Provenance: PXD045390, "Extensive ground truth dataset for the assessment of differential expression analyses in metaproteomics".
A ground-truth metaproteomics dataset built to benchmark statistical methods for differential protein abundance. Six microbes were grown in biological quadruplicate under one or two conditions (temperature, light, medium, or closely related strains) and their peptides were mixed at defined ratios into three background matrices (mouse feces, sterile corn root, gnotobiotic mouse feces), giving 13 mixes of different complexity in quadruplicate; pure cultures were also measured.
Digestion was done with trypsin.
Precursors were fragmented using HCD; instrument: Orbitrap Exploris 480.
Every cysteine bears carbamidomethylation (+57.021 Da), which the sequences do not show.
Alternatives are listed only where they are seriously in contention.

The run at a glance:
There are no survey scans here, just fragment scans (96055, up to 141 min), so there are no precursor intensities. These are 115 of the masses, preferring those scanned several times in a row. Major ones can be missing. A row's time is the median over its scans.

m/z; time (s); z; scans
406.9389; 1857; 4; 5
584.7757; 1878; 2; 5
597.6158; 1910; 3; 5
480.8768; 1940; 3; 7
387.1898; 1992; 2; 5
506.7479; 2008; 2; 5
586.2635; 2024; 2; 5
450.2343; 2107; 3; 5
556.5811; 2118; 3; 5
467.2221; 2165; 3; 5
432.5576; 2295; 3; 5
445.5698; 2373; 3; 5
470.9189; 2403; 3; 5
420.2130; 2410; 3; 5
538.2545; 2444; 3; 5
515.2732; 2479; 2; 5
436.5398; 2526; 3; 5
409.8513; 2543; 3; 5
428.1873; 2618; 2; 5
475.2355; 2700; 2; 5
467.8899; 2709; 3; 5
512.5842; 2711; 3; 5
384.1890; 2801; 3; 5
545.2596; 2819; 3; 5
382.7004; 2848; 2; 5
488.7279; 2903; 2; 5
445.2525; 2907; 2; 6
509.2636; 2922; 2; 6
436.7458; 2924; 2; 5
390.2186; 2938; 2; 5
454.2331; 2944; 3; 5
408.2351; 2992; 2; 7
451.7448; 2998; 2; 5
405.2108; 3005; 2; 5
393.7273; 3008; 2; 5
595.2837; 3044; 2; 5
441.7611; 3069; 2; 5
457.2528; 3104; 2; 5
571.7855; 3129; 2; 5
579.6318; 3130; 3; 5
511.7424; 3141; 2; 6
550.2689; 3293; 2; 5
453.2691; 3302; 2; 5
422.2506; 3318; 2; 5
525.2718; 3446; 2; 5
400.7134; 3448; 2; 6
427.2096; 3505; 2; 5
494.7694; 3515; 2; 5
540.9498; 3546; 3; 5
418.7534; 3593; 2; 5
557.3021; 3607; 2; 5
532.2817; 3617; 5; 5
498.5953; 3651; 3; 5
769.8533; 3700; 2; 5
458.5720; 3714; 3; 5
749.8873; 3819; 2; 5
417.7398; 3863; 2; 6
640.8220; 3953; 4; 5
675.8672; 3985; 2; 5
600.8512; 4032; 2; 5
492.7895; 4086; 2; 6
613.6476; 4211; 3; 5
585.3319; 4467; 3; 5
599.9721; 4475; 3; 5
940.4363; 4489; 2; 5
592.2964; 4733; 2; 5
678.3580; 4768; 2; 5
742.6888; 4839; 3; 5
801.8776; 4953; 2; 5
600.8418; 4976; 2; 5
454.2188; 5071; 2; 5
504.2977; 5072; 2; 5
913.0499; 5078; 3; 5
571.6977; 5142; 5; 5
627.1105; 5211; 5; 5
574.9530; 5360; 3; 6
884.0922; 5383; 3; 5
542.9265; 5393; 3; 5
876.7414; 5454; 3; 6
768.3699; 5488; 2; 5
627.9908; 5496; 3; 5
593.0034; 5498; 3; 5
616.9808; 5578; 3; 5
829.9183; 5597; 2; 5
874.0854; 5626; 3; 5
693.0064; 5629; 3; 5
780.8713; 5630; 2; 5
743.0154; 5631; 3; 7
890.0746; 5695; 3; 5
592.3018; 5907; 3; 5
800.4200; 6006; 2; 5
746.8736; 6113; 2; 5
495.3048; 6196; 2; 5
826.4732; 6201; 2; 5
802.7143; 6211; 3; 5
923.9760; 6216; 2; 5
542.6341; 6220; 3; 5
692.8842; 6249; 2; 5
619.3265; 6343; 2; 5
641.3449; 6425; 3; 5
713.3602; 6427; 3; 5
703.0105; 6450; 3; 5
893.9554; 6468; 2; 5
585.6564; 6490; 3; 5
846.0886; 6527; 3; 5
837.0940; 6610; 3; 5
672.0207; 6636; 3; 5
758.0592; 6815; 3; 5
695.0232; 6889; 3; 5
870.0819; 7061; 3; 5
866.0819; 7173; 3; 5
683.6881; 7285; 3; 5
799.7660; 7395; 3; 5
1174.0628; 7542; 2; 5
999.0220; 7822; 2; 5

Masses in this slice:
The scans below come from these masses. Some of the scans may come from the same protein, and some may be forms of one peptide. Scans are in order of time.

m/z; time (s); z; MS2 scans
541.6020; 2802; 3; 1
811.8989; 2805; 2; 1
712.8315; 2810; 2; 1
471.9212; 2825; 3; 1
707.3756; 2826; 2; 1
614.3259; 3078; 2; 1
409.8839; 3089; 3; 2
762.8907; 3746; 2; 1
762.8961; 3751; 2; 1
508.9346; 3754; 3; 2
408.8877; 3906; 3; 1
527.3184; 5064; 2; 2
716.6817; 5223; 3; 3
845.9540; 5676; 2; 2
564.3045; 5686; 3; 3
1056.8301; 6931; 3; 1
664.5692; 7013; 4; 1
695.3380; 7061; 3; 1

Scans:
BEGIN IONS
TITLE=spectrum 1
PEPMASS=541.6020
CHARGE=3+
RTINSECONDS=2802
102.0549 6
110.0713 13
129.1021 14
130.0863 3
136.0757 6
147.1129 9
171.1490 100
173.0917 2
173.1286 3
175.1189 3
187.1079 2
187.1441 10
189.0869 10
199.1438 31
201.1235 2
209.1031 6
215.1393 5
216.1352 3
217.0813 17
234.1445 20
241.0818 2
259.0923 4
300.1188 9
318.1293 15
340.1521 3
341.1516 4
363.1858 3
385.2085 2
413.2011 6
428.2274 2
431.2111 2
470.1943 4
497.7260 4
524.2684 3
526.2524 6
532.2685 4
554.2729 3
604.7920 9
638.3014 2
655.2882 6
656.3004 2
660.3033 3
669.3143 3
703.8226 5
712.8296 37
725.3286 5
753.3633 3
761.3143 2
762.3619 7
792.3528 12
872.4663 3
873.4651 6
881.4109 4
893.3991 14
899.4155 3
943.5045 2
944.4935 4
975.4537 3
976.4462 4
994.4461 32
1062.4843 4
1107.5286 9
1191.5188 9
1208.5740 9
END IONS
Candidate peptides:
1. VVSETITTHEYESK	50%
2. VVSETLTTHEYESK	50%
These differ only by I and L, which have the same mass.
Protein: Probable periplasmic binding protein of glycerol tranporter (pRL90080, Q1M8Q0, Rhizobium johnstonii)
Assignments, assuming the first: 171.15 -> a2, 712.83 -> y12^2+, 994.45 -> y8, 199.14 -> b2, 234.14 -> y2, 217.08 -> internal SE, 318.13 -> internal SET, 893.40 -> y7, 129.10 -> y1-H2O, 110.07 -> immonium H, 792.35 -> y6, 189.09 -> internal SE-CO, 187.14 -> internal TI-CO, 147.11 -> y1, 1208.57 -> y10, 604.79 -> y10^2+, 1107.53 -> y9, 300.12 -> internal SET-H2O, 762.36 -> y13^2+, 136.08 -> immonium Y, 526.25 -> y4, 102.05 -> immonium E, 655.29 -> y5, 703.82 -> y12-H2O^2+, 215.14 -> internal TI, 497.73 -> y8^2+, 130.09 -> y1-NH3, 363.19 -> y3, 753.36 -> y13-H2O^2+, 554.27 -> y9^2+, 669.31 -> y11^2+, 216.14 -> y2-H2O, 660.30 -> y11-H2O^2+, 187.11 -> internal VS, 431.21 -> internal SETI, 173.09 -> y3-H2O^2+

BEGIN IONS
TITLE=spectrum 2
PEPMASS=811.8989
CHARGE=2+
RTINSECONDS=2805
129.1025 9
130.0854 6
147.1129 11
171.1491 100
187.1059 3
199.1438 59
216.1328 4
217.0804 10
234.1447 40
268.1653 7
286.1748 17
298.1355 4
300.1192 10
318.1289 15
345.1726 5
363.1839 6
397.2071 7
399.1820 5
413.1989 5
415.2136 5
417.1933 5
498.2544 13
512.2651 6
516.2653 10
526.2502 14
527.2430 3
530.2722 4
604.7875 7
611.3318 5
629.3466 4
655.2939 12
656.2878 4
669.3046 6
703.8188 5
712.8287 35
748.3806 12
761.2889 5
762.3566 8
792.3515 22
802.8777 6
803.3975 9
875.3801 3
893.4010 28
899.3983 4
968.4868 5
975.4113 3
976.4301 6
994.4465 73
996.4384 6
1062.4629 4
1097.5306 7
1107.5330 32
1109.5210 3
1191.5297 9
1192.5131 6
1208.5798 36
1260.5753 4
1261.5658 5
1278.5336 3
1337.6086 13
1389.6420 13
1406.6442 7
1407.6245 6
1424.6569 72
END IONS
Candidate peptides:
1. VVSETITTHEYESK	50%
2. VVSETLTTHEYESK	50%
These differ only by I and L, which have the same mass.
Protein: Probable periplasmic binding protein of glycerol tranporter (pRL90080, Q1M8Q0, Rhizobium johnstonii)
Assignments, assuming the first: 171.15 -> a2, 994.45 -> y8, 1424.66 -> y12, 199.14 -> b2, 234.14 -> y2, 1208.58 -> y10, 712.83 -> y12^2+, 1107.53 -> y9, 893.40 -> y7, 792.35 -> y6, 286.17 -> b3, 318.13 -> internal SET, 526.25 -> y4, 498.25 -> b5-H2O, 1389.64 -> b12, 1337.61 -> y11, 655.29 -> y5, 147.11 -> y1, 516.27 -> b5, 300.12 -> internal SET-H2O, 217.08 -> internal SE, 803.40 -> precursor-NH3^2+, 1191.53 -> y10-NH3, 129.10 -> y1-H2O, 762.36 -> y13^2+, 397.21 -> b4-H2O, 268.17 -> b3-H2O, 1406.64 -> y12-H2O, 1097.53 -> b10, 604.79 -> y10^2+, 802.88 -> precursor-H2O^2+, 669.30 -> y11^2+, 130.09 -> y1-NH3, 976.43 -> y8-H2O, 363.18 -> y3, 1407.62 -> y12-NH3, 703.82 -> y12-H2O^2+, 415.21 -> b4, 611.33 -> b6-H2O, 968.49 -> b9, 345.17 -> y3-H2O, 216.13 -> y2-H2O, 629.35 -> b6, 875.38 -> y7-H2O, 187.11 -> internal VS

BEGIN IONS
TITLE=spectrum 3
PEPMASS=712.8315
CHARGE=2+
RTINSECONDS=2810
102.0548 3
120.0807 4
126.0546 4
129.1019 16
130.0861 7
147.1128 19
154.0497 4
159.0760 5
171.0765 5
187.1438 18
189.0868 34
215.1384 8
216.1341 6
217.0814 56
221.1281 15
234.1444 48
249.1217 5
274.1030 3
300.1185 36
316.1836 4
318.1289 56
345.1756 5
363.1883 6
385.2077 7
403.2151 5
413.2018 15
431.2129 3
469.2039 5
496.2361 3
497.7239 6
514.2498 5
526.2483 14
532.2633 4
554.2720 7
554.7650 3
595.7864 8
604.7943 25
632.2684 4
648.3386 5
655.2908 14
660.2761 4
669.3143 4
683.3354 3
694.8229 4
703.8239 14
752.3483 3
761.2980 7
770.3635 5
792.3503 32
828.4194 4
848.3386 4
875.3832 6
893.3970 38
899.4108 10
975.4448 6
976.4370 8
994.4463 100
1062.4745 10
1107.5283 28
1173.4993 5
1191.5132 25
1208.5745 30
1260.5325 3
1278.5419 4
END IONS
Candidate peptides:
1. SETITTHEYESK	65%
2. SETLTTHEYESK	30%
These differ only by I and L, which have the same mass.
Protein: Probable periplasmic binding protein of glycerol tranporter (pRL90080, Q1M8Q0, Rhizobium johnstonii)
Assignments, assuming the first: 994.45 -> y8, 318.13 -> b3, 217.08 -> b2, 234.14 -> y2, 893.40 -> y7, 300.12 -> b3-H2O, 189.09 -> a2, 792.35 -> y6, 1208.57 -> y10, 1107.53 -> y9, 604.79 -> y10^2+, 1191.51 -> b10, 147.11 -> y1, 187.14 -> internal TI-CO, 129.10 -> y1-H2O, 413.20 -> b4-H2O, 655.29 -> y5, 526.25 -> y4, 703.82 -> precursor-H2O^2+, 1062.47 -> b9, 899.41 -> b8, 595.79 -> y10-H2O^2+, 215.14 -> internal TI, 976.44 -> y8-H2O, 554.27 -> y9^2+, 130.09 -> y1-NH3, 363.19 -> y3, 497.72 -> y8^2+, 216.13 -> y2-H2O, 875.38 -> y7-H2O, 1173.50 -> b10-H2O, 469.20 -> internal TTHE, 345.18 -> y3-H2O, 403.22 -> a4, 770.36 -> b7, 514.25 -> b5-H2O, 1278.54 -> b11, 669.31 -> y11^2+, 532.26 -> b5, 316.18 -> internal TIT, 1260.53 -> b11-H2O, 431.21 -> b4, 752.35 -> b7-H2O, 102.05 -> immonium E

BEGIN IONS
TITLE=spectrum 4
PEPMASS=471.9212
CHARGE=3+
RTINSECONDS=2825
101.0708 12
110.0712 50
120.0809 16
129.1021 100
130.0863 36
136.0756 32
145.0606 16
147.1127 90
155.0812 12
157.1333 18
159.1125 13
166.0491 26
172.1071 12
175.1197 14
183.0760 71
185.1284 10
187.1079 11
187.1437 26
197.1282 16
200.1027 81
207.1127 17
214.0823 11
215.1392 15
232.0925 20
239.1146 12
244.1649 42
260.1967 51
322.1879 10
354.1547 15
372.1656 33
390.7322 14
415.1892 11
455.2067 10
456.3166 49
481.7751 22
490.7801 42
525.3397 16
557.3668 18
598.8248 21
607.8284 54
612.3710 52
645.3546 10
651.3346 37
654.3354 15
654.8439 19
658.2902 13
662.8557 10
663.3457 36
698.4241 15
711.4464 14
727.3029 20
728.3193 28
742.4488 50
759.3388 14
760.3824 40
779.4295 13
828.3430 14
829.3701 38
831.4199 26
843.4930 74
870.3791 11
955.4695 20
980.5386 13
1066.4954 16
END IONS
Candidate peptides:
1. AQSFHTGQTPVIK	50%
2. AQSFHTGQTPVLK	50%
These differ only by I and L, which have the same mass.
Protein: Glutathione-independent formaldehyde dehydrogenase (fdhA, Q1M7D6, Rhizobium johnstonii)
Assignments, assuming the first: 129.10 -> y1-H2O, 147.11 -> y1, 200.10 -> b2, 843.49 -> y8, 183.08 -> b2-NH3, 607.83 -> y11^2+, 260.20 -> y2, 742.45 -> y7, 110.07 -> immonium H, 456.32 -> y4, 490.78 -> y9^2+, 130.09 -> y1-NH3, 663.35 -> y12-NH3^2+, 372.17 -> internal SFH, 481.78 -> y9-H2O^2+, 598.82 -> y11-H2O^2+, 557.37 -> y5, 120.08 -> immonium F, 197.13 -> internal PV, 354.15 -> internal SFH-H2O, 239.11 -> internal HT, 172.11 -> a2, 101.07 -> immonium Q, 662.86 -> y12-H2O^2+

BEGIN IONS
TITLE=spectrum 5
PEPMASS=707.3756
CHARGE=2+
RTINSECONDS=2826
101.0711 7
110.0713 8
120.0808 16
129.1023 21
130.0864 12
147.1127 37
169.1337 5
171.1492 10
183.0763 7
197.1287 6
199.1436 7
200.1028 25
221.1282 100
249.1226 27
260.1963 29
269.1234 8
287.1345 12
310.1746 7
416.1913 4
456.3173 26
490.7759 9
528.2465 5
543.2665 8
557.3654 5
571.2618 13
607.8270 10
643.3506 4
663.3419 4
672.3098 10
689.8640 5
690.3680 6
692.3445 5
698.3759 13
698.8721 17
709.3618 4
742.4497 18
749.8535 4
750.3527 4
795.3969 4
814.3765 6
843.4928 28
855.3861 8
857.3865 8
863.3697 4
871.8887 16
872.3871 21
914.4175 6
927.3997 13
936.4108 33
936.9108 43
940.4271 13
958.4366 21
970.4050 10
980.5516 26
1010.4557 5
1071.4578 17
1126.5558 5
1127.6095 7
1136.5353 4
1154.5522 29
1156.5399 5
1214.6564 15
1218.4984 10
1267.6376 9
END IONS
Candidate peptides:
1. AQSFHTGQTPVIK	50%
2. AQSFHTGQTPVLK	50%
These differ only by I and L, which have the same mass.
Protein: Glutathione-independent formaldehyde dehydrogenase (fdhA, Q1M7D6, Rhizobium johnstonii)
Assignments, assuming the first: 147.11 -> y1, 1154.55 -> b11, 260.20 -> y2, 843.49 -> y8, 456.32 -> y4, 980.55 -> y9, 200.10 -> b2, 129.10 -> y1-H2O, 958.44 -> b9, 742.45 -> y7, 698.87 -> precursor-H2O^2+ M+1, 120.08 -> immonium F, 1214.66 -> y11, 940.43 -> b9-H2O, 571.26 -> b5, 698.38 -> precursor-H2O^2+, 287.13 -> b3, 130.09 -> y1-NH3, 607.83 -> y11^2+, 672.31 -> b6, 1267.64 -> b12, 490.78 -> y9^2+, 269.12 -> b3-H2O, 110.07 -> immonium H, 543.27 -> a5, 857.39 -> b8, 101.07 -> immonium Q, 1127.61 -> y10, 183.08 -> b2-NH3, 197.13 -> internal PV, 528.25 -> b10^2+, 557.37 -> y5, 1126.56 -> a11, 169.13 -> internal PV-CO, 663.34 -> y12-NH3^2+, 416.19 -> b4-H2O

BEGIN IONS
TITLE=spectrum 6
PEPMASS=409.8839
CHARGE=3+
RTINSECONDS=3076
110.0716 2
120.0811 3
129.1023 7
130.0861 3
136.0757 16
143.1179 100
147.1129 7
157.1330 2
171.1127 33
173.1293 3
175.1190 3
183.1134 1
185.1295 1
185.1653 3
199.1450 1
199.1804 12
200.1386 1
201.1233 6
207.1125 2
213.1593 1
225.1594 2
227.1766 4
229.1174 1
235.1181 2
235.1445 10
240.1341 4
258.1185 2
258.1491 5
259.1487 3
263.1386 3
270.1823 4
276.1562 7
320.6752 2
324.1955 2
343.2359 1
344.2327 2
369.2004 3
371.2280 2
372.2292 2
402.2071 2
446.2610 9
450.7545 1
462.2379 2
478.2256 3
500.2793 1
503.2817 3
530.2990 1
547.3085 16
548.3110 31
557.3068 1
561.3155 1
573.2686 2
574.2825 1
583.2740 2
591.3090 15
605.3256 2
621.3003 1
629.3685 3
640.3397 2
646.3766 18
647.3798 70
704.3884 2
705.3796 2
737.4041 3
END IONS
Candidate peptides:
1. YVLDPHGEVAK	90%
Protein: Glutathione-independent formaldehyde dehydrogenase (fdhA, Q1M7D6, Rhizobium johnstonii)
Assignments: 136.08 -> immonium Y, 235.14 -> a2, 446.26 -> y4, 147.11 -> y1, 129.10 -> y1-H2O, 201.12 -> y2-NH3, 369.20 -> y7^2+, 130.09 -> y1-NH3, 263.14 -> b2, 503.28 -> y5, 320.68 -> y6^2+, 640.34 -> y6, 110.07 -> immonium H, 200.14 -> y2-H2O

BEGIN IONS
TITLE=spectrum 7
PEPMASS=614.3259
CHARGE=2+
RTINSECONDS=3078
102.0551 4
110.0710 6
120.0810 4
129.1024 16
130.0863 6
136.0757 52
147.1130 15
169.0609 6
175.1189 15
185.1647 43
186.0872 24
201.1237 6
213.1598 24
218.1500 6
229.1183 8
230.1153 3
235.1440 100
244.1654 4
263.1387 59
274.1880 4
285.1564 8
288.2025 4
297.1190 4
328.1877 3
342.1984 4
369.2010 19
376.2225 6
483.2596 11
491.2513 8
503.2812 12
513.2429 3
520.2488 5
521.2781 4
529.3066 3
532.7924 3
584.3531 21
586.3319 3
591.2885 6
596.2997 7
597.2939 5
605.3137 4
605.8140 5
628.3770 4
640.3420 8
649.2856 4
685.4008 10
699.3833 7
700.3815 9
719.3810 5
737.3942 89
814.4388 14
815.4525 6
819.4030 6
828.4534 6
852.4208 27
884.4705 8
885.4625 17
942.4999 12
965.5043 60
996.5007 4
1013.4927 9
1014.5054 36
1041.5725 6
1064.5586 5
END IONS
Same neutral mass as scan 6, at another charge and at about the same time. Shared peaks include that scan's b2, y1, y5, y6 and y7^2+.
Candidate peptides:
1. YVLDPHGEVAK	90%
Protein: Glutathione-independent formaldehyde dehydrogenase (fdhA, Q1M7D6, Rhizobium johnstonii)
Assignments: 235.14 -> a2, 737.39 -> y7, 965.50 -> y9, 263.14 -> b2, 136.08 -> immonium Y, 185.16 -> internal VL-CO, 852.42 -> y8, 213.16 -> internal VL, 369.20 -> y7^2+, 129.10 -> y1-H2O, 147.11 -> y1, 503.28 -> y5, 483.26 -> y9^2+, 491.25 -> b4, 229.12 -> internal LD, 640.34 -> y6, 110.07 -> immonium H, 218.15 -> y2, 130.09 -> y1-NH3, 376.22 -> b3, 201.12 -> y2-NH3, 591.29 -> internal PHGEVA, 605.81 -> precursor-NH3^2+, 520.25 -> internal PHGEV, 719.38 -> y7-H2O, 605.31 -> precursor-H2O^2+, 102.06 -> immonium E, 328.19 -> internal VLD, 532.79 -> y10^2+

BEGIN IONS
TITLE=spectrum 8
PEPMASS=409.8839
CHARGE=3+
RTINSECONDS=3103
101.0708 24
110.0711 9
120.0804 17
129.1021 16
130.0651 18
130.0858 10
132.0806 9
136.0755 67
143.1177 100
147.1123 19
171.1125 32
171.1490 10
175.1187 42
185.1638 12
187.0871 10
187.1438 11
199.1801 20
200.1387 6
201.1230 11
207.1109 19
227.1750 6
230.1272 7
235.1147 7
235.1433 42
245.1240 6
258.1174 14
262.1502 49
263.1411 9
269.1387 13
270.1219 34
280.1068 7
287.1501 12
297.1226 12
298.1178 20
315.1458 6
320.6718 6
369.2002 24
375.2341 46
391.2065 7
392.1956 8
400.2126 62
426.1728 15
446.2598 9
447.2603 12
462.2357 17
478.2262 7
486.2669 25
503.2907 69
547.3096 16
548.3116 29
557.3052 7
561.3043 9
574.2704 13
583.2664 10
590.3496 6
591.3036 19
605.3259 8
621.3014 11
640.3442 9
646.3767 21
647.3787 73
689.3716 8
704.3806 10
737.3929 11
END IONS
Same precursor as scan 6 and at about the same time. Recurring here: scan 6's b2, y1, y4, y5, y6, y6^2+ and y7^2+.
Candidate peptides:
1. YVLDPHGEVAK	99%
Protein: Glutathione-independent formaldehyde dehydrogenase (fdhA, Q1M7D6, Rhizobium johnstonii)
Assignments: 503.29 -> y5, 136.08 -> immonium Y, 235.14 -> a2, 369.20 -> y7^2+, 147.11 -> y1, 129.10 -> y1-H2O, 737.39 -> y7, 201.12 -> y2-NH3, 130.09 -> y1-NH3, 110.07 -> immonium H, 446.26 -> y4, 263.14 -> b2, 640.34 -> y6, 320.67 -> y6^2+, 245.12 -> b2-H2O, 200.14 -> y2-H2O

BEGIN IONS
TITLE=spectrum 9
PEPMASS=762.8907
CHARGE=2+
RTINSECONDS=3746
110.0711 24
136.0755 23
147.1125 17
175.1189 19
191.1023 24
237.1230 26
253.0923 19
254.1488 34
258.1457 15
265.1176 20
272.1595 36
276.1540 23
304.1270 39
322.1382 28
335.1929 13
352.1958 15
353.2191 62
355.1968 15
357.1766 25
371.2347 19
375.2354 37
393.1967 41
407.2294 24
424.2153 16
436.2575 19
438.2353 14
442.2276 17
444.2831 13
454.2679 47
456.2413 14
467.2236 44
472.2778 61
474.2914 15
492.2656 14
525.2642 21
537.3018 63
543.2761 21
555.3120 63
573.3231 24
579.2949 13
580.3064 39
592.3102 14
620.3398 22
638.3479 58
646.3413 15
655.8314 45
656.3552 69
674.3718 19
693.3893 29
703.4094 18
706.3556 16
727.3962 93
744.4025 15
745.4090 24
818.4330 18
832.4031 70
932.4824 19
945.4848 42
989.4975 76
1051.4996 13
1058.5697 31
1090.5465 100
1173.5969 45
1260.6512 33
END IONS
Candidate peptides:
1. ITHDLIGEGDVVEK	90%
Protein: Probable periplasmic binding protein of glycerol tranporter (pRL90080, Q1M8Q0, Rhizobium johnstonii)
Assignments: 832.40 -> y8, 1173.60 -> y11, 655.83 -> y12^2+, 467.22 -> b4, 945.48 -> y9, 580.31 -> b5, 1058.57 -> y10, 693.39 -> b6, 357.18 -> internal IGEG, 110.07 -> immonium H, 276.15 -> y2, 147.11 -> y1, 706.36 -> y13^2+, 352.20 -> b3, 258.15 -> y2-H2O, 646.34 -> y6, 474.29 -> y4, 1051.50 -> b10

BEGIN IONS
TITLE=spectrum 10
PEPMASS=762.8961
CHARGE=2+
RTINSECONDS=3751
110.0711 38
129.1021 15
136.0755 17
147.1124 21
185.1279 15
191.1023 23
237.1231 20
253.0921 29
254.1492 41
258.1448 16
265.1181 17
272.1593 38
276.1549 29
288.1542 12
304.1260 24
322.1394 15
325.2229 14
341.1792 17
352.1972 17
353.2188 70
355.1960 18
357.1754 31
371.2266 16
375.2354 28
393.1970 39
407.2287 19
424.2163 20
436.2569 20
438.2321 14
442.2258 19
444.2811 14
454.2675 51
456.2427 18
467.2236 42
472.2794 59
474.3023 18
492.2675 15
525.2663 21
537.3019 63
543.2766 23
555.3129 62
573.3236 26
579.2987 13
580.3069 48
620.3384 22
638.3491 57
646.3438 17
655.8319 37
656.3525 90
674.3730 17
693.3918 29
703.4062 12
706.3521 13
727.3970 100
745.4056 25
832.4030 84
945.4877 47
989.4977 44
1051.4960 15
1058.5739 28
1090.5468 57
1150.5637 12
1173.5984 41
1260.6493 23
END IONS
The same precursor as scan 9 and at about the same time. Recurring here: scan 9's y2, y6, y8, y9, y10, y11, y12^2+ and y13^2+.
Candidate peptides:
1. ITHDLIGEGDVVEK	99%
Protein: Probable periplasmic binding protein of glycerol tranporter (pRL90080, Q1M8Q0, Rhizobium johnstonii)
Assignments: 832.40 -> y8, 580.31 -> b5, 945.49 -> y9, 467.22 -> b4, 1173.60 -> y11, 110.07 -> immonium H, 655.83 -> y12^2+, 357.18 -> internal IGEG, 693.39 -> b6, 276.15 -> y2, 1058.57 -> y10, 147.11 -> y1, 352.20 -> b3, 646.34 -> y6, 258.14 -> y2-H2O, 129.10 -> y1-H2O, 1051.50 -> b10, 706.35 -> y13^2+, 1150.56 -> b11

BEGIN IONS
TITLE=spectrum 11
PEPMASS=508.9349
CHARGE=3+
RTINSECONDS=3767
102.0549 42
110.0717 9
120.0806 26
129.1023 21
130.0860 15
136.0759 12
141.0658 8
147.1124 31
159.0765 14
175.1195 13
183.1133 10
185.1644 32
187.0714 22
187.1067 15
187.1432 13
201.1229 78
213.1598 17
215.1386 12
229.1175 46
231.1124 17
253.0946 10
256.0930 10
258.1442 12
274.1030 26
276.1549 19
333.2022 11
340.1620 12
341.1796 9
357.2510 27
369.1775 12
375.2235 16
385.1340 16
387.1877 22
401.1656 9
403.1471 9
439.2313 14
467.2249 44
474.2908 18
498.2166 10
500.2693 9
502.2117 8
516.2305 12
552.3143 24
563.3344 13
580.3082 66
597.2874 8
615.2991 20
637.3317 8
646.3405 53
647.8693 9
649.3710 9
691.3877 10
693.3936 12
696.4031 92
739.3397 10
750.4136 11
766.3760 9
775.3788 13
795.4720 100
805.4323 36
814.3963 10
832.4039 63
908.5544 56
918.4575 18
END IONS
Same neutral mass as scan 10, at another charge and at about the same time. Shared peaks include that scan's b4, b5, b6, y1, y2, y6 and y8.
Candidate peptides:
1. ITHDLIGEGDVVEK	99%
Protein: Probable periplasmic binding protein of glycerol tranporter (pRL90080, Q1M8Q0, Rhizobium johnstonii)
Assignments: 580.31 -> b5, 832.40 -> y8, 646.34 -> y6, 467.22 -> b4, 102.05 -> immonium E, 147.11 -> y1, 552.31 -> a5, 129.10 -> y1-H2O, 276.15 -> y2, 474.29 -> y4, 375.22 -> y3, 130.09 -> y1-NH3, 439.23 -> a4, 187.14 -> a2, 775.38 -> y7, 215.14 -> b2, 258.14 -> y2-H2O, 693.39 -> b6, 750.41 -> b7, 814.40 -> y8-H2O, 110.07 -> immonium H, 401.17 -> internal EGDV

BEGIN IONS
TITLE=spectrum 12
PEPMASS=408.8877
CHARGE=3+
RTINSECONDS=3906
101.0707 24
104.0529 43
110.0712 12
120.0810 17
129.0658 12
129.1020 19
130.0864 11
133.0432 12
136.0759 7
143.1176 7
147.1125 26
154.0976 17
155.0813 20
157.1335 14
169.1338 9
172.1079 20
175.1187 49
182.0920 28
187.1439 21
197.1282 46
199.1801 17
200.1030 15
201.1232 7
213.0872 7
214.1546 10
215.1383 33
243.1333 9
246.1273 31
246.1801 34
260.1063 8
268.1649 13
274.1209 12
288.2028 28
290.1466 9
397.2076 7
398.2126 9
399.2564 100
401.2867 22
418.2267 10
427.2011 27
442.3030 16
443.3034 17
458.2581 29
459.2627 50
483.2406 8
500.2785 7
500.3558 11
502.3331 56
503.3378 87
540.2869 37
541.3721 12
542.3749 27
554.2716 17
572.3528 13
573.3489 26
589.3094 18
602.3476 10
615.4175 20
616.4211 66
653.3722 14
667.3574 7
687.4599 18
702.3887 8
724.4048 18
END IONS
Candidate peptides:
1. QLMQAILHDR	99%
Protein: Glutathione-independent formaldehyde dehydrogenase (fdhA, Q1M7D6, Rhizobium johnstonii)
Assignments: 459.26 -> b8-H2O^2+, 175.12 -> y1, 104.05 -> immonium M, 540.29 -> y4, 427.20 -> y3, 101.07 -> a1, 724.40 -> y6, 554.27 -> b5-H2O, 653.37 -> y5, 110.07 -> immonium H, 418.23 -> y7-NH3^2+, 214.15 -> a2, 290.15 -> y2, 483.24 -> b4-H2O, 667.36 -> b6-H2O

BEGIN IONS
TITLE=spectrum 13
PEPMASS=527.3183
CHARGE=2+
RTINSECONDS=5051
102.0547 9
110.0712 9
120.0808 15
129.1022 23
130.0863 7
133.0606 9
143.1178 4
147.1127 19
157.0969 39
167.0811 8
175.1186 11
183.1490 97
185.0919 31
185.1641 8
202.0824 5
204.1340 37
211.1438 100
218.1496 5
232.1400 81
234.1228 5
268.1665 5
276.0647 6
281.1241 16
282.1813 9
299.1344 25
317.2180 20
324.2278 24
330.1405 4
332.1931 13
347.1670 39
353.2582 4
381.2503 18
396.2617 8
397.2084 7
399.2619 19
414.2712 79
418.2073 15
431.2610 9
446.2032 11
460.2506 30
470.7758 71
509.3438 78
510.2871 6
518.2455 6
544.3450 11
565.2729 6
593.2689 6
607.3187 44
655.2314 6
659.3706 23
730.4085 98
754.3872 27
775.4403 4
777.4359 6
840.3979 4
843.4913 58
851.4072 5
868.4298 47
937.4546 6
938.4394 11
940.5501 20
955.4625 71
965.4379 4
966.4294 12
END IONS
Candidate peptides:
1. LPIADIVNAK	99%
Protein: Glutathione-independent formaldehyde dehydrogenase (fdhA, Q1M7D6, Rhizobium johnstonii)
Assignments: 211.14 -> b2, 730.41 -> y7, 183.15 -> a2, 470.78 -> y9^2+, 843.49 -> y8, 324.23 -> b3, 129.10 -> y1-H2O, 659.37 -> y6, 940.55 -> y9, 147.11 -> y1, 332.19 -> y3, 544.35 -> y5, 282.18 -> internal PIA, 431.26 -> y4, 130.09 -> y1-NH3, 397.21 -> internal PIAD, 510.29 -> b5, 218.15 -> y2

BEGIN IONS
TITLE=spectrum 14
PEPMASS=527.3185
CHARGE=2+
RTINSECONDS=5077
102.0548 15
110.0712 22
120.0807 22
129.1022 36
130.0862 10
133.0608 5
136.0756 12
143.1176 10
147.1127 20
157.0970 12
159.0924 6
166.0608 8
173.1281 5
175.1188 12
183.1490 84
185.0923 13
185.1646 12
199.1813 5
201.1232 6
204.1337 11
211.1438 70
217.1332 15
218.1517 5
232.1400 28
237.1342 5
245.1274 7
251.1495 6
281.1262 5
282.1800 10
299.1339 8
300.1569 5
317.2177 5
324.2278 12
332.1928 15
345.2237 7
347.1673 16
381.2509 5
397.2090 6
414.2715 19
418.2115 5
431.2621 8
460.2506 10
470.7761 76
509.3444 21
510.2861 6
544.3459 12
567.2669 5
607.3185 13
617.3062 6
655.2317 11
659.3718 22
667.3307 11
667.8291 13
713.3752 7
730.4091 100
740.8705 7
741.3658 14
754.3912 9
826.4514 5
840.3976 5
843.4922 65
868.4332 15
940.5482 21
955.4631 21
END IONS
The same precursor as scan 13 and at about the same time. The peaks in common include scan 13's y3, y4, y5, y6, y7, y8, y9 and y9^2+.
Candidate peptides:
1. LPIADIVNAK	99%
Protein: Glutathione-independent formaldehyde dehydrogenase (fdhA, Q1M7D6, Rhizobium johnstonii)
Assignments: 730.41 -> y7, 183.15 -> a2, 470.78 -> y9^2+, 211.14 -> b2, 843.49 -> y8, 129.10 -> y1-H2O, 659.37 -> y6, 940.55 -> y9, 147.11 -> y1, 332.19 -> y3, 544.35 -> y5, 324.23 -> b3, 130.09 -> y1-NH3, 282.18 -> internal PIA, 431.26 -> y4, 397.21 -> internal PIAD, 201.12 -> y2-NH3, 218.15 -> y2, 300.16 -> internal IAD

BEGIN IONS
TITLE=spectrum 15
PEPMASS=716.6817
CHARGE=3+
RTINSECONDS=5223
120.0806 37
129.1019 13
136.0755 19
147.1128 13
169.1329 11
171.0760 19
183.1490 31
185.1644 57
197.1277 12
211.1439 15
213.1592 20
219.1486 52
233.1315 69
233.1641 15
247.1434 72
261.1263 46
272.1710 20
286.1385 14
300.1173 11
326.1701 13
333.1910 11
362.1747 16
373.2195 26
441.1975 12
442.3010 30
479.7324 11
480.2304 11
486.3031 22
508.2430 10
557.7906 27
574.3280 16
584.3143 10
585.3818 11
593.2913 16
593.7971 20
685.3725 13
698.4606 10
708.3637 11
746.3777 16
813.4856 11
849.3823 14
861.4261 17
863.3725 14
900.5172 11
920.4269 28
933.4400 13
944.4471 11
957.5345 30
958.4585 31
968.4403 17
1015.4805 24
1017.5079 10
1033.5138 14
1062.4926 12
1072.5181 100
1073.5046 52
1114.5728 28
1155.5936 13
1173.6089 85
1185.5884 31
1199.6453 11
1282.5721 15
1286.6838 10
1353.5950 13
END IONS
Candidate peptides:
1. VIPLDDAAAGYESFDHGAATK	90%
Protein: Glutathione-independent formaldehyde dehydrogenase (fdhA, Q1M7D6, Rhizobium johnstonii)
Assignments: 185.16 -> a2, 120.08 -> immonium F, 213.16 -> b2, 136.08 -> immonium Y, 968.44 -> y19^2+, 1282.57 -> y12, 863.37 -> y17^2+, 933.44 -> y9, 147.11 -> y1, 1353.60 -> y13, 129.10 -> y1-H2O, 1062.49 -> y10, 584.31 -> y6
Probably co-isolated: M(ox)LTDGSDLVLTPR, 2+, precursor 717.37. Ions: 261.13 -> b2, 272.17 -> y2, 362.17 -> b3, 373.22 -> y3, 486.30 -> y4, 698.46 -> y6, 813.49 -> y7, 900.52 -> y8, 957.53 -> y9, 1173.61 -> y11

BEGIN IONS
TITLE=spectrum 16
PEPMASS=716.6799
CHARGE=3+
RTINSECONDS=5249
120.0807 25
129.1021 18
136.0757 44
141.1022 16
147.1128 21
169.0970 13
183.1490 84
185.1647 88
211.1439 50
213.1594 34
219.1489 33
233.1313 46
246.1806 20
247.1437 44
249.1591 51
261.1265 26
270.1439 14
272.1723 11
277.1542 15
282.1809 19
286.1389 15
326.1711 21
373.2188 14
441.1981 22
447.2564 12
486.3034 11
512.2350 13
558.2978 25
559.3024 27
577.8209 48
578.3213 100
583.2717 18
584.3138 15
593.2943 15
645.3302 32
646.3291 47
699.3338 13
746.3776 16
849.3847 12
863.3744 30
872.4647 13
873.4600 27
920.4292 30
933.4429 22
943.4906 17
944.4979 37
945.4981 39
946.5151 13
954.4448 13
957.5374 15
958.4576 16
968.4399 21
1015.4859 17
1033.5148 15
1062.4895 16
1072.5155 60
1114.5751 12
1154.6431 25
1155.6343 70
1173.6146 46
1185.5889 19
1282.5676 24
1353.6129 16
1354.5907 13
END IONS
The same precursor as scan 15 and at about the same time. Recurring here: that scan's y1, y6, y9, y10, y12, y13, y17^2+ and y19^2+.
Candidate peptides:
1. VIPLDDAAAGYESFDHGAATK	99%
Protein: Glutathione-independent formaldehyde dehydrogenase (fdhA, Q1M7D6, Rhizobium johnstonii)
Assignments: 185.16 -> a2, 136.08 -> immonium Y, 213.16 -> b2, 863.37 -> y17^2+, 120.08 -> immonium F, 1282.57 -> y12, 441.20 -> internal PLDD, 933.44 -> y9, 326.17 -> internal PLD, 147.11 -> y1, 968.44 -> y19^2+, 129.10 -> y1-H2O, 583.27 -> internal PLDDAA, 1353.61 -> y13, 1062.49 -> y10, 584.31 -> y6, 699.33 -> y7, 512.24 -> internal PLDDA, 447.26 -> y5
Probably co-isolated: M(ox)LTDGSDLVLTPR, 2+, precursor 717.37. Ions: 261.13 -> b2, 272.17 -> y2, 373.22 -> y3, 486.30 -> y4, 957.54 -> y9, 1173.61 -> y11

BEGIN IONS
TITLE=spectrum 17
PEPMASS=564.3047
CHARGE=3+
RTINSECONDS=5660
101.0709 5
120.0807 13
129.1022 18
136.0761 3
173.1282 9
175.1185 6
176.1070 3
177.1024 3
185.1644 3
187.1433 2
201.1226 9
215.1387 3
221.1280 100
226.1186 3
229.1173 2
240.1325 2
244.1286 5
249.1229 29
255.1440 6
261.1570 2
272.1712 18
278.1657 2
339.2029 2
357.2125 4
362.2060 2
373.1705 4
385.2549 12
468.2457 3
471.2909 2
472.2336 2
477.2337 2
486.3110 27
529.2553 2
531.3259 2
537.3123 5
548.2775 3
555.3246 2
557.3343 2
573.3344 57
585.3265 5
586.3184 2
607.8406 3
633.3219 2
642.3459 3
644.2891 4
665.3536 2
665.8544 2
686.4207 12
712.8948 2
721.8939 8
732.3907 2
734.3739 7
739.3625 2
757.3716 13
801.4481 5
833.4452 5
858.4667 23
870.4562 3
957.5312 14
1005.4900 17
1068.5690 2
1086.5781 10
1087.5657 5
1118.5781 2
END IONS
Candidate peptides:
1. TFLDKEVGDLSTLPR	99%
Protein: Probable periplasmic binding protein of glycerol tranporter (pRL90080, Q1M8Q0, Rhizobium johnstonii)
Assignments: 221.13 -> a2, 573.33 -> y5, 249.12 -> b2, 858.47 -> y8, 272.17 -> y2, 1005.49 -> b9, 957.53 -> y9, 120.08 -> immonium F, 686.42 -> y6, 385.25 -> y3, 1086.58 -> y10, 173.13 -> internal LS-CO, 201.12 -> internal LS, 721.89 -> y13^2+, 734.37 -> b6, 175.12 -> y1, 255.14 -> y2-NH3, 244.13 -> internal DK, 801.45 -> y7, 833.45 -> b7, 357.21 -> internal LDK, 373.17 -> internal DKE, 215.14 -> internal TL, 607.84 -> y11^2+, 229.12 -> internal LD, 665.85 -> y12^2+ M+1, 665.35 -> y12^2+, 1118.58 -> b10, 1068.57 -> y10-H2O, 278.17 -> y5-H2O^2+, 362.21 -> b3, 261.16 -> internal FL, 712.89 -> y13-H2O^2+, 477.23 -> b4, 555.32 -> y5-H2O, 187.14 -> internal TL-CO

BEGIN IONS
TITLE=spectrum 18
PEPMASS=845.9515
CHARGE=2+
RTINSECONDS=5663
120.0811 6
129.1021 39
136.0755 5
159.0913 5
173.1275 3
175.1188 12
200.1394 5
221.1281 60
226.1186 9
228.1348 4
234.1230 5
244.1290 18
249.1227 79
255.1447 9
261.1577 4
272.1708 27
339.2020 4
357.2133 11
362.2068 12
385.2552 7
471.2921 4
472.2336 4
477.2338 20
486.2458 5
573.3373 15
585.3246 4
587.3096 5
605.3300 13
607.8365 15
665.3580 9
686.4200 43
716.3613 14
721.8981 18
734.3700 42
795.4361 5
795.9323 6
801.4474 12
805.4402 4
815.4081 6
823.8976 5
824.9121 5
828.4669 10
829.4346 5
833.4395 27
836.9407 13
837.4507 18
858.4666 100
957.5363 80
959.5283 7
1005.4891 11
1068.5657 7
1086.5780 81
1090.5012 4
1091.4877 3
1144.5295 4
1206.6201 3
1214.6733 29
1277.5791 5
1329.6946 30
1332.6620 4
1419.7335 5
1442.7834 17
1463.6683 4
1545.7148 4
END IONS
The same neutral mass as scan 17, at another charge and at about the same time. Recurring here: that scan's y6, y7, y8, y9, y10, y11^2+, y12^2+ and y13^2+.
Candidate peptides:
1. TFLDKEVGDLSTLPR	99%
Protein: Probable periplasmic binding protein of glycerol tranporter (pRL90080, Q1M8Q0, Rhizobium johnstonii)
Assignments: 858.47 -> y8, 1086.58 -> y10, 957.54 -> y9, 249.12 -> b2, 221.13 -> a2, 686.42 -> y6, 734.37 -> b6, 1329.69 -> y12, 1214.67 -> y11, 272.17 -> y2, 833.44 -> b7, 477.23 -> b4, 244.13 -> internal DK, 721.90 -> y13^2+, 1442.78 -> y13, 573.34 -> y5, 607.84 -> y11^2+, 716.36 -> b6-H2O, 605.33 -> b5, 836.94 -> precursor-H2O^2+, 175.12 -> y1, 362.21 -> b3, 801.45 -> y7, 357.21 -> internal LDK, 1005.49 -> b9, 255.14 -> y2-NH3, 665.36 -> y12^2+, 385.26 -> y3, 1068.57 -> y10-H2O, 120.08 -> immonium F, 795.93 -> y14^2+ M+1, 795.44 -> y14^2+, 1419.73 -> b13, 805.44 -> a7, 261.16 -> internal FL

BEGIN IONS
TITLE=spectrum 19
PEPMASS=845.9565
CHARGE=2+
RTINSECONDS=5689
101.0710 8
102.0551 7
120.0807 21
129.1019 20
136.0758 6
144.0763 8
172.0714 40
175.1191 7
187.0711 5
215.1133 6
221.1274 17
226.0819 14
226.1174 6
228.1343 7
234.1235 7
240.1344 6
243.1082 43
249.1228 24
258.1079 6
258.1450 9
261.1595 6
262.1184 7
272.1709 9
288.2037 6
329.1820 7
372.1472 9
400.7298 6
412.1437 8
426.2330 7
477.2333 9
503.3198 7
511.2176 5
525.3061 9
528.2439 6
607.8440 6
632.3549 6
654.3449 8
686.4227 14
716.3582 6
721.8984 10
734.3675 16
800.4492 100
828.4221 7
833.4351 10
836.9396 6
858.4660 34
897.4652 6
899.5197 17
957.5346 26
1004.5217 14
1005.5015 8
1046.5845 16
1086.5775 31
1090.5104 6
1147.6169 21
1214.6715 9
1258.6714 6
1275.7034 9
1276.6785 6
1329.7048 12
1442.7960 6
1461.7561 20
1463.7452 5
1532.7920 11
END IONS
The same neutral mass as scan 17, in a different charge state and at about the same time. The peaks in common include that scan's y1, y2, y6, y8, y9, y10, y11^2+ and y13^2+.
Candidate peptides:
1. TFLDKEVGDLSTLPR	99%
Protein: Probable periplasmic binding protein of glycerol tranporter (pRL90080, Q1M8Q0, Rhizobium johnstonii)
Assignments: 858.47 -> y8, 1086.58 -> y10, 957.53 -> y9, 249.12 -> b2, 120.08 -> immonium F, 221.13 -> a2, 734.37 -> b6, 686.42 -> y6, 1329.70 -> y12, 721.90 -> y13^2+, 833.44 -> b7, 477.23 -> b4, 272.17 -> y2, 1214.67 -> y11, 1005.50 -> b9, 102.06 -> immonium E, 175.12 -> y1, 607.84 -> y11^2+, 836.94 -> precursor-H2O^2+, 716.36 -> b6-H2O, 1442.80 -> y13
Probably co-isolated: NGAEGVTLNFAGEQTFVPAEKVEK, 3+, precursor 845.76. Ions: 172.07 -> b2, 243.11 -> b3, 503.32 -> y4, 528.24 -> b6, 800.45 -> y7, 899.52 -> y8, 1046.58 -> y9, 1461.76 -> y13, 1532.79 -> y14

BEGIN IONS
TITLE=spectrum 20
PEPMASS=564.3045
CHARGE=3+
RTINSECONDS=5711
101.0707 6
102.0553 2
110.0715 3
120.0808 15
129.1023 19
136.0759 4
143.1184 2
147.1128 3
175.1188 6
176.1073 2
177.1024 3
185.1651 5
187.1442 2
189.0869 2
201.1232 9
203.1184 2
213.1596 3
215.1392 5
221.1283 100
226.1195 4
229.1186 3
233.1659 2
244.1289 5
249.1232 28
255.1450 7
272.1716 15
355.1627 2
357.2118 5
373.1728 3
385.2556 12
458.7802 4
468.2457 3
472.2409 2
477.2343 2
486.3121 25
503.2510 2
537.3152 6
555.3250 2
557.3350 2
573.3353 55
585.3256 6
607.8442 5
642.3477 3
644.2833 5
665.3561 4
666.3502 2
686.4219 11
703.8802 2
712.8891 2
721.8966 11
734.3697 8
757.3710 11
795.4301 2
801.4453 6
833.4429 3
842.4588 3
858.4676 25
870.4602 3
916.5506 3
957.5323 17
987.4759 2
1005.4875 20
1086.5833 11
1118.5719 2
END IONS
The same precursor as scan 17. Shared peaks include scan 17's y6, y7, y8, y9, y10, y11^2+, y12^2+ and y13^2+.
Candidate peptides:
1. TFLDKEVGDLSTLPR	99%
Protein: Probable periplasmic binding protein of glycerol tranporter (pRL90080, Q1M8Q0, Rhizobium johnstonii)
Assignments: 221.13 -> a2, 573.34 -> y5, 249.12 -> b2, 858.47 -> y8, 1005.49 -> b9, 957.53 -> y9, 120.08 -> immonium F, 272.17 -> y2, 385.26 -> y3, 686.42 -> y6, 721.90 -> y13^2+, 1086.58 -> y10, 201.12 -> internal LS, 734.37 -> b6, 255.15 -> y2-NH3, 175.12 -> y1, 801.45 -> y7, 244.13 -> internal DK, 607.84 -> y11^2+, 357.21 -> internal LDK, 215.14 -> internal TL, 665.36 -> y12^2+, 833.44 -> b7, 229.12 -> internal LD, 373.17 -> internal DKE, 472.24 -> internal DKEV, 712.89 -> y13-H2O^2+, 555.33 -> y5-H2O, 987.48 -> b9-H2O, 503.25 -> b9^2+, 102.06 -> immonium E, 187.14 -> internal TL-CO, 1118.57 -> b10, 795.43 -> y14^2+, 477.23 -> b4, 355.16 -> internal DKE-H2O, 189.09 -> internal ST

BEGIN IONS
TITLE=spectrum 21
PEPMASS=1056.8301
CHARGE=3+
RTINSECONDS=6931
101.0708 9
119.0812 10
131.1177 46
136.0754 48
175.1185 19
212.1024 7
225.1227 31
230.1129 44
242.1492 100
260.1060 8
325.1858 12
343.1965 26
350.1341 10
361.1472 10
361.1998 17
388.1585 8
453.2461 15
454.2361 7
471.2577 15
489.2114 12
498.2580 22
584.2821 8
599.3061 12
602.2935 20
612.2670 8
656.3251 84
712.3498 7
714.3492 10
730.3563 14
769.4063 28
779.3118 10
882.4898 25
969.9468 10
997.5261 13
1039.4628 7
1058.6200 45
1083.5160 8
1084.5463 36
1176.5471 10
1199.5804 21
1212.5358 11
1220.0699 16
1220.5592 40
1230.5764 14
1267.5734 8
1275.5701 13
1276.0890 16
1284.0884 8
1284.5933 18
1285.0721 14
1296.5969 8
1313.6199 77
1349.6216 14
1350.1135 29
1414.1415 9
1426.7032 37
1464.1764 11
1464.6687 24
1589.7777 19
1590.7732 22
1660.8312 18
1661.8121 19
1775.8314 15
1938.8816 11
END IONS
Candidate peptides:
1. LQTQMQSGENIYDAYINDSDLIGTHWR	99%
Protein: Probable periplasmic binding protein of glycerol tranporter (pRL90080, Q1M8Q0, Rhizobium johnstonii)
Assignments: 242.15 -> b2, 656.33 -> y5, 1313.62 -> y11, 136.08 -> immonium Y, 230.11 -> internal QT, 1426.70 -> y12, 1084.55 -> y9, 225.12 -> b2-NH3, 1350.11 -> y23^2+ M+1, 769.41 -> y6, 343.20 -> b3, 882.49 -> y7, 1464.67 -> y25^2+ M+1, 498.26 -> y3, 1590.77 -> y13 M+1, 1199.58 -> y10, 602.29 -> b5, 175.12 -> y1, 1589.78 -> y13, 1660.83 -> y14, 1284.59 -> y22^2+ M+1, 361.20 -> y2, 1220.07 -> y21^2+, 471.26 -> b4, 453.25 -> b4-H2O, 1775.83 -> y15, 1349.62 -> y23^2+, 1230.58 -> b11, 730.36 -> b6, 997.53 -> y8, 1275.57 -> y22-NH3^2+, 489.21 -> internal QTQM, 599.31 -> y4, 325.19 -> b3-H2O, 1938.88 -> y16, 1464.18 -> y25^2+, 350.13 -> internal YDA, 1176.55 -> y20^2+, 969.95 -> y16^2+, 101.07 -> immonium Q, 1284.09 -> y22^2+, 584.28 -> b5-H2O, 1296.60 -> y11-NH3, 1083.52 -> y18^2+, 260.11 -> internal QM, 712.35 -> b6-H2O, 212.10 -> internal QT-H2O, 454.24 -> b4-NH3

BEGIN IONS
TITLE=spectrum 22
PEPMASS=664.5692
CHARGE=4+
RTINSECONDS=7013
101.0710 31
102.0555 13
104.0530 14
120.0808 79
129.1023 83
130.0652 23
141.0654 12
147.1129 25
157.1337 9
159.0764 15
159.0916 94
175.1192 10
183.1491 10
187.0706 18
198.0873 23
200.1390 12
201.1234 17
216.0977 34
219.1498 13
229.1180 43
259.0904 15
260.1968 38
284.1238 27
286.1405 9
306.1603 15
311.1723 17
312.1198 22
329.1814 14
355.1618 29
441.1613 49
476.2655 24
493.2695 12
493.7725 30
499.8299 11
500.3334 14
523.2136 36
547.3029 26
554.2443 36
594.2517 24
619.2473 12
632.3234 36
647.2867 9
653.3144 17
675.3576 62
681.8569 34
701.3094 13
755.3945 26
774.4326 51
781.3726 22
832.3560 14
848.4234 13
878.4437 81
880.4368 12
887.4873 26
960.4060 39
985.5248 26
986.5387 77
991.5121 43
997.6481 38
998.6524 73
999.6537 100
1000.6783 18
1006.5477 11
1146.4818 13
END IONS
Candidate peptides:
1. ADQEKEMQWFVDAAKPFAGMDIK	99%
Protein: Probable periplasmic binding protein of glycerol tranporter (pRL90080, Q1M8Q0, Rhizobium johnstonii)
Assignments: 159.09 -> immonium W, 129.10 -> y1-H2O, 878.44 -> y8, 120.08 -> immonium F, 960.41 -> b8, 260.20 -> y2, 632.32 -> y12^2+, 681.86 -> y13^2+, 101.07 -> immonium Q, 755.39 -> y14^2+, 147.11 -> y1, 187.07 -> b2, 159.08 -> a2, 104.05 -> immonium M, 832.36 -> b7, 701.31 -> b6, 1146.48 -> b9, 848.42 -> y15^2+, 102.06 -> immonium E, 1006.55 -> y9, 286.14 -> internal VDA, 647.29 -> b10^2+

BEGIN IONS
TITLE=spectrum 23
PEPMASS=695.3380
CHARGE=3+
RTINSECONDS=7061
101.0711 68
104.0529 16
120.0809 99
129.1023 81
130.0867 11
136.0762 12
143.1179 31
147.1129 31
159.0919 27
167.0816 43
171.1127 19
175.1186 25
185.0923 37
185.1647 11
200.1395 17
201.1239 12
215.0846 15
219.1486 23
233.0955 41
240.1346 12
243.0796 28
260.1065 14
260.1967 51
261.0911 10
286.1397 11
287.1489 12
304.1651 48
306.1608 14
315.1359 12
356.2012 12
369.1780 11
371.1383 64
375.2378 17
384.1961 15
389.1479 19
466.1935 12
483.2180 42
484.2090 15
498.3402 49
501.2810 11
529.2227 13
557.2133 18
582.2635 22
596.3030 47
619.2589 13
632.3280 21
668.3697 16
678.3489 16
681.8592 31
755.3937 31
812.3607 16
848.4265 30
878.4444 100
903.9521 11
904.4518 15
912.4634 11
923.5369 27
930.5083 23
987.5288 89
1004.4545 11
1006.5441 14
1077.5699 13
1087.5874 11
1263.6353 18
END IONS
Compared with scan 22, this peptide measures about 571.26 Da lighter. Shared peaks include that scan's y1, y2, y8, y9, y12^2+, y13^2+, y14^2+ and y15^2+. Moved by the same mass: that scan's b8 to 389.15 (b3 here).
Candidate peptides:
1. EMQWFVDAAKPFAGMDIK	99%
Protein: Probable periplasmic binding protein of glycerol tranporter (pRL90080, Q1M8Q0, Rhizobium johnstonii)
Assignments: 878.44 -> y8, 120.08 -> immonium F, 129.10 -> y1-H2O, 101.07 -> immonium Q, 371.14 -> b3-H2O, 260.20 -> y2, 233.10 -> a2, 681.86 -> y13^2+, 755.39 -> y14^2+, 147.11 -> y1, 848.43 -> y15^2+, 243.08 -> b2-H2O, 159.09 -> immonium W, 632.33 -> y12^2+, 389.15 -> b3, 557.21 -> b4-H2O, 1263.64 -> y12, 200.14 -> internal AK, 104.05 -> immonium M, 904.45 -> y16-NH3^2+ M+1, 260.11 -> internal MQ, 1006.54 -> y9, 1077.57 -> y10, 619.26 -> internal PFAGMD, 912.46 -> y16^2+, 286.14 -> internal VDA, 130.09 -> y1-NH3, 903.95 -> y16-NH3^2+, 261.09 -> b2

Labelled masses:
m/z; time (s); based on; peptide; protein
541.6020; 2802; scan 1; VVSETITTHEYESK (I or L uncertain); Probable periplasmic binding protein of glycerol tranporter (Q1M8Q0)
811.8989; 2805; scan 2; VVSETITTHEYESK (I or L uncertain); Probable periplasmic binding protein of glycerol tranporter (Q1M8Q0)
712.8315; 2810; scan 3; SETITTHEYESK (I or L uncertain); Probable periplasmic binding protein of glycerol tranporter (Q1M8Q0)
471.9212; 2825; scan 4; AQSFHTGQTPVIK (I or L uncertain); fdhA
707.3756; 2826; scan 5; AQSFHTGQTPVIK (I or L uncertain); fdhA
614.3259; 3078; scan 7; YVLDPHGEVAK; fdhA
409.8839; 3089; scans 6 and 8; YVLDPHGEVAK; fdhA
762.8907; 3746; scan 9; ITHDLIGEGDVVEK; Probable periplasmic binding protein of glycerol tranporter (Q1M8Q0)
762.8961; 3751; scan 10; ITHDLIGEGDVVEK; Probable periplasmic binding protein of glycerol tranporter (Q1M8Q0)
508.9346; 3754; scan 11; ITHDLIGEGDVVEK; Probable periplasmic binding protein of glycerol tranporter (Q1M8Q0)
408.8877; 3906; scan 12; QLMQAILHDR; fdhA
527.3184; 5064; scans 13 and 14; LPIADIVNAK; fdhA
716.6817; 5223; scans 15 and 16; VIPLDDAAAGYESFDHGAATK; fdhA
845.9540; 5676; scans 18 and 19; TFLDKEVGDLSTLPR; Probable periplasmic binding protein of glycerol tranporter (Q1M8Q0)
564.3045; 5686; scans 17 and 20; TFLDKEVGDLSTLPR; Probable periplasmic binding protein of glycerol tranporter (Q1M8Q0)
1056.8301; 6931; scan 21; LQTQMQSGENIYDAYINDSDLIGTHWR; Probable periplasmic binding protein of glycerol tranporter (Q1M8Q0)
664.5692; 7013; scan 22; ADQEKEMQWFVDAAKPFAGMDIK; Probable periplasmic binding protein of glycerol tranporter (Q1M8Q0)
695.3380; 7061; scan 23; EMQWFVDAAKPFAGMDIK; Probable periplasmic binding protein of glycerol tranporter (Q1M8Q0)

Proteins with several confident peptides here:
- Scans 1, 2, 3, 9, 10, 11, 17, 18, 19, 20, 21, 22 and 23: 7 peptides of Probable periplasmic binding protein of glycerol tranporter (pRL90080, Q1M8Q0, Rhizobium johnstonii). These scans cover residues 29-80 and 94-134 of its 574 residues.
- Scans 4, 5, 6, 7, 8, 12, 13, 14, 15 and 16: 5 peptides of Glutathione-independent formaldehyde dehydrogenase (fdhA, Q1M7D6, Rhizobium johnstonii). These scans cover residues 327-339 and 343-394 of its 396 residues.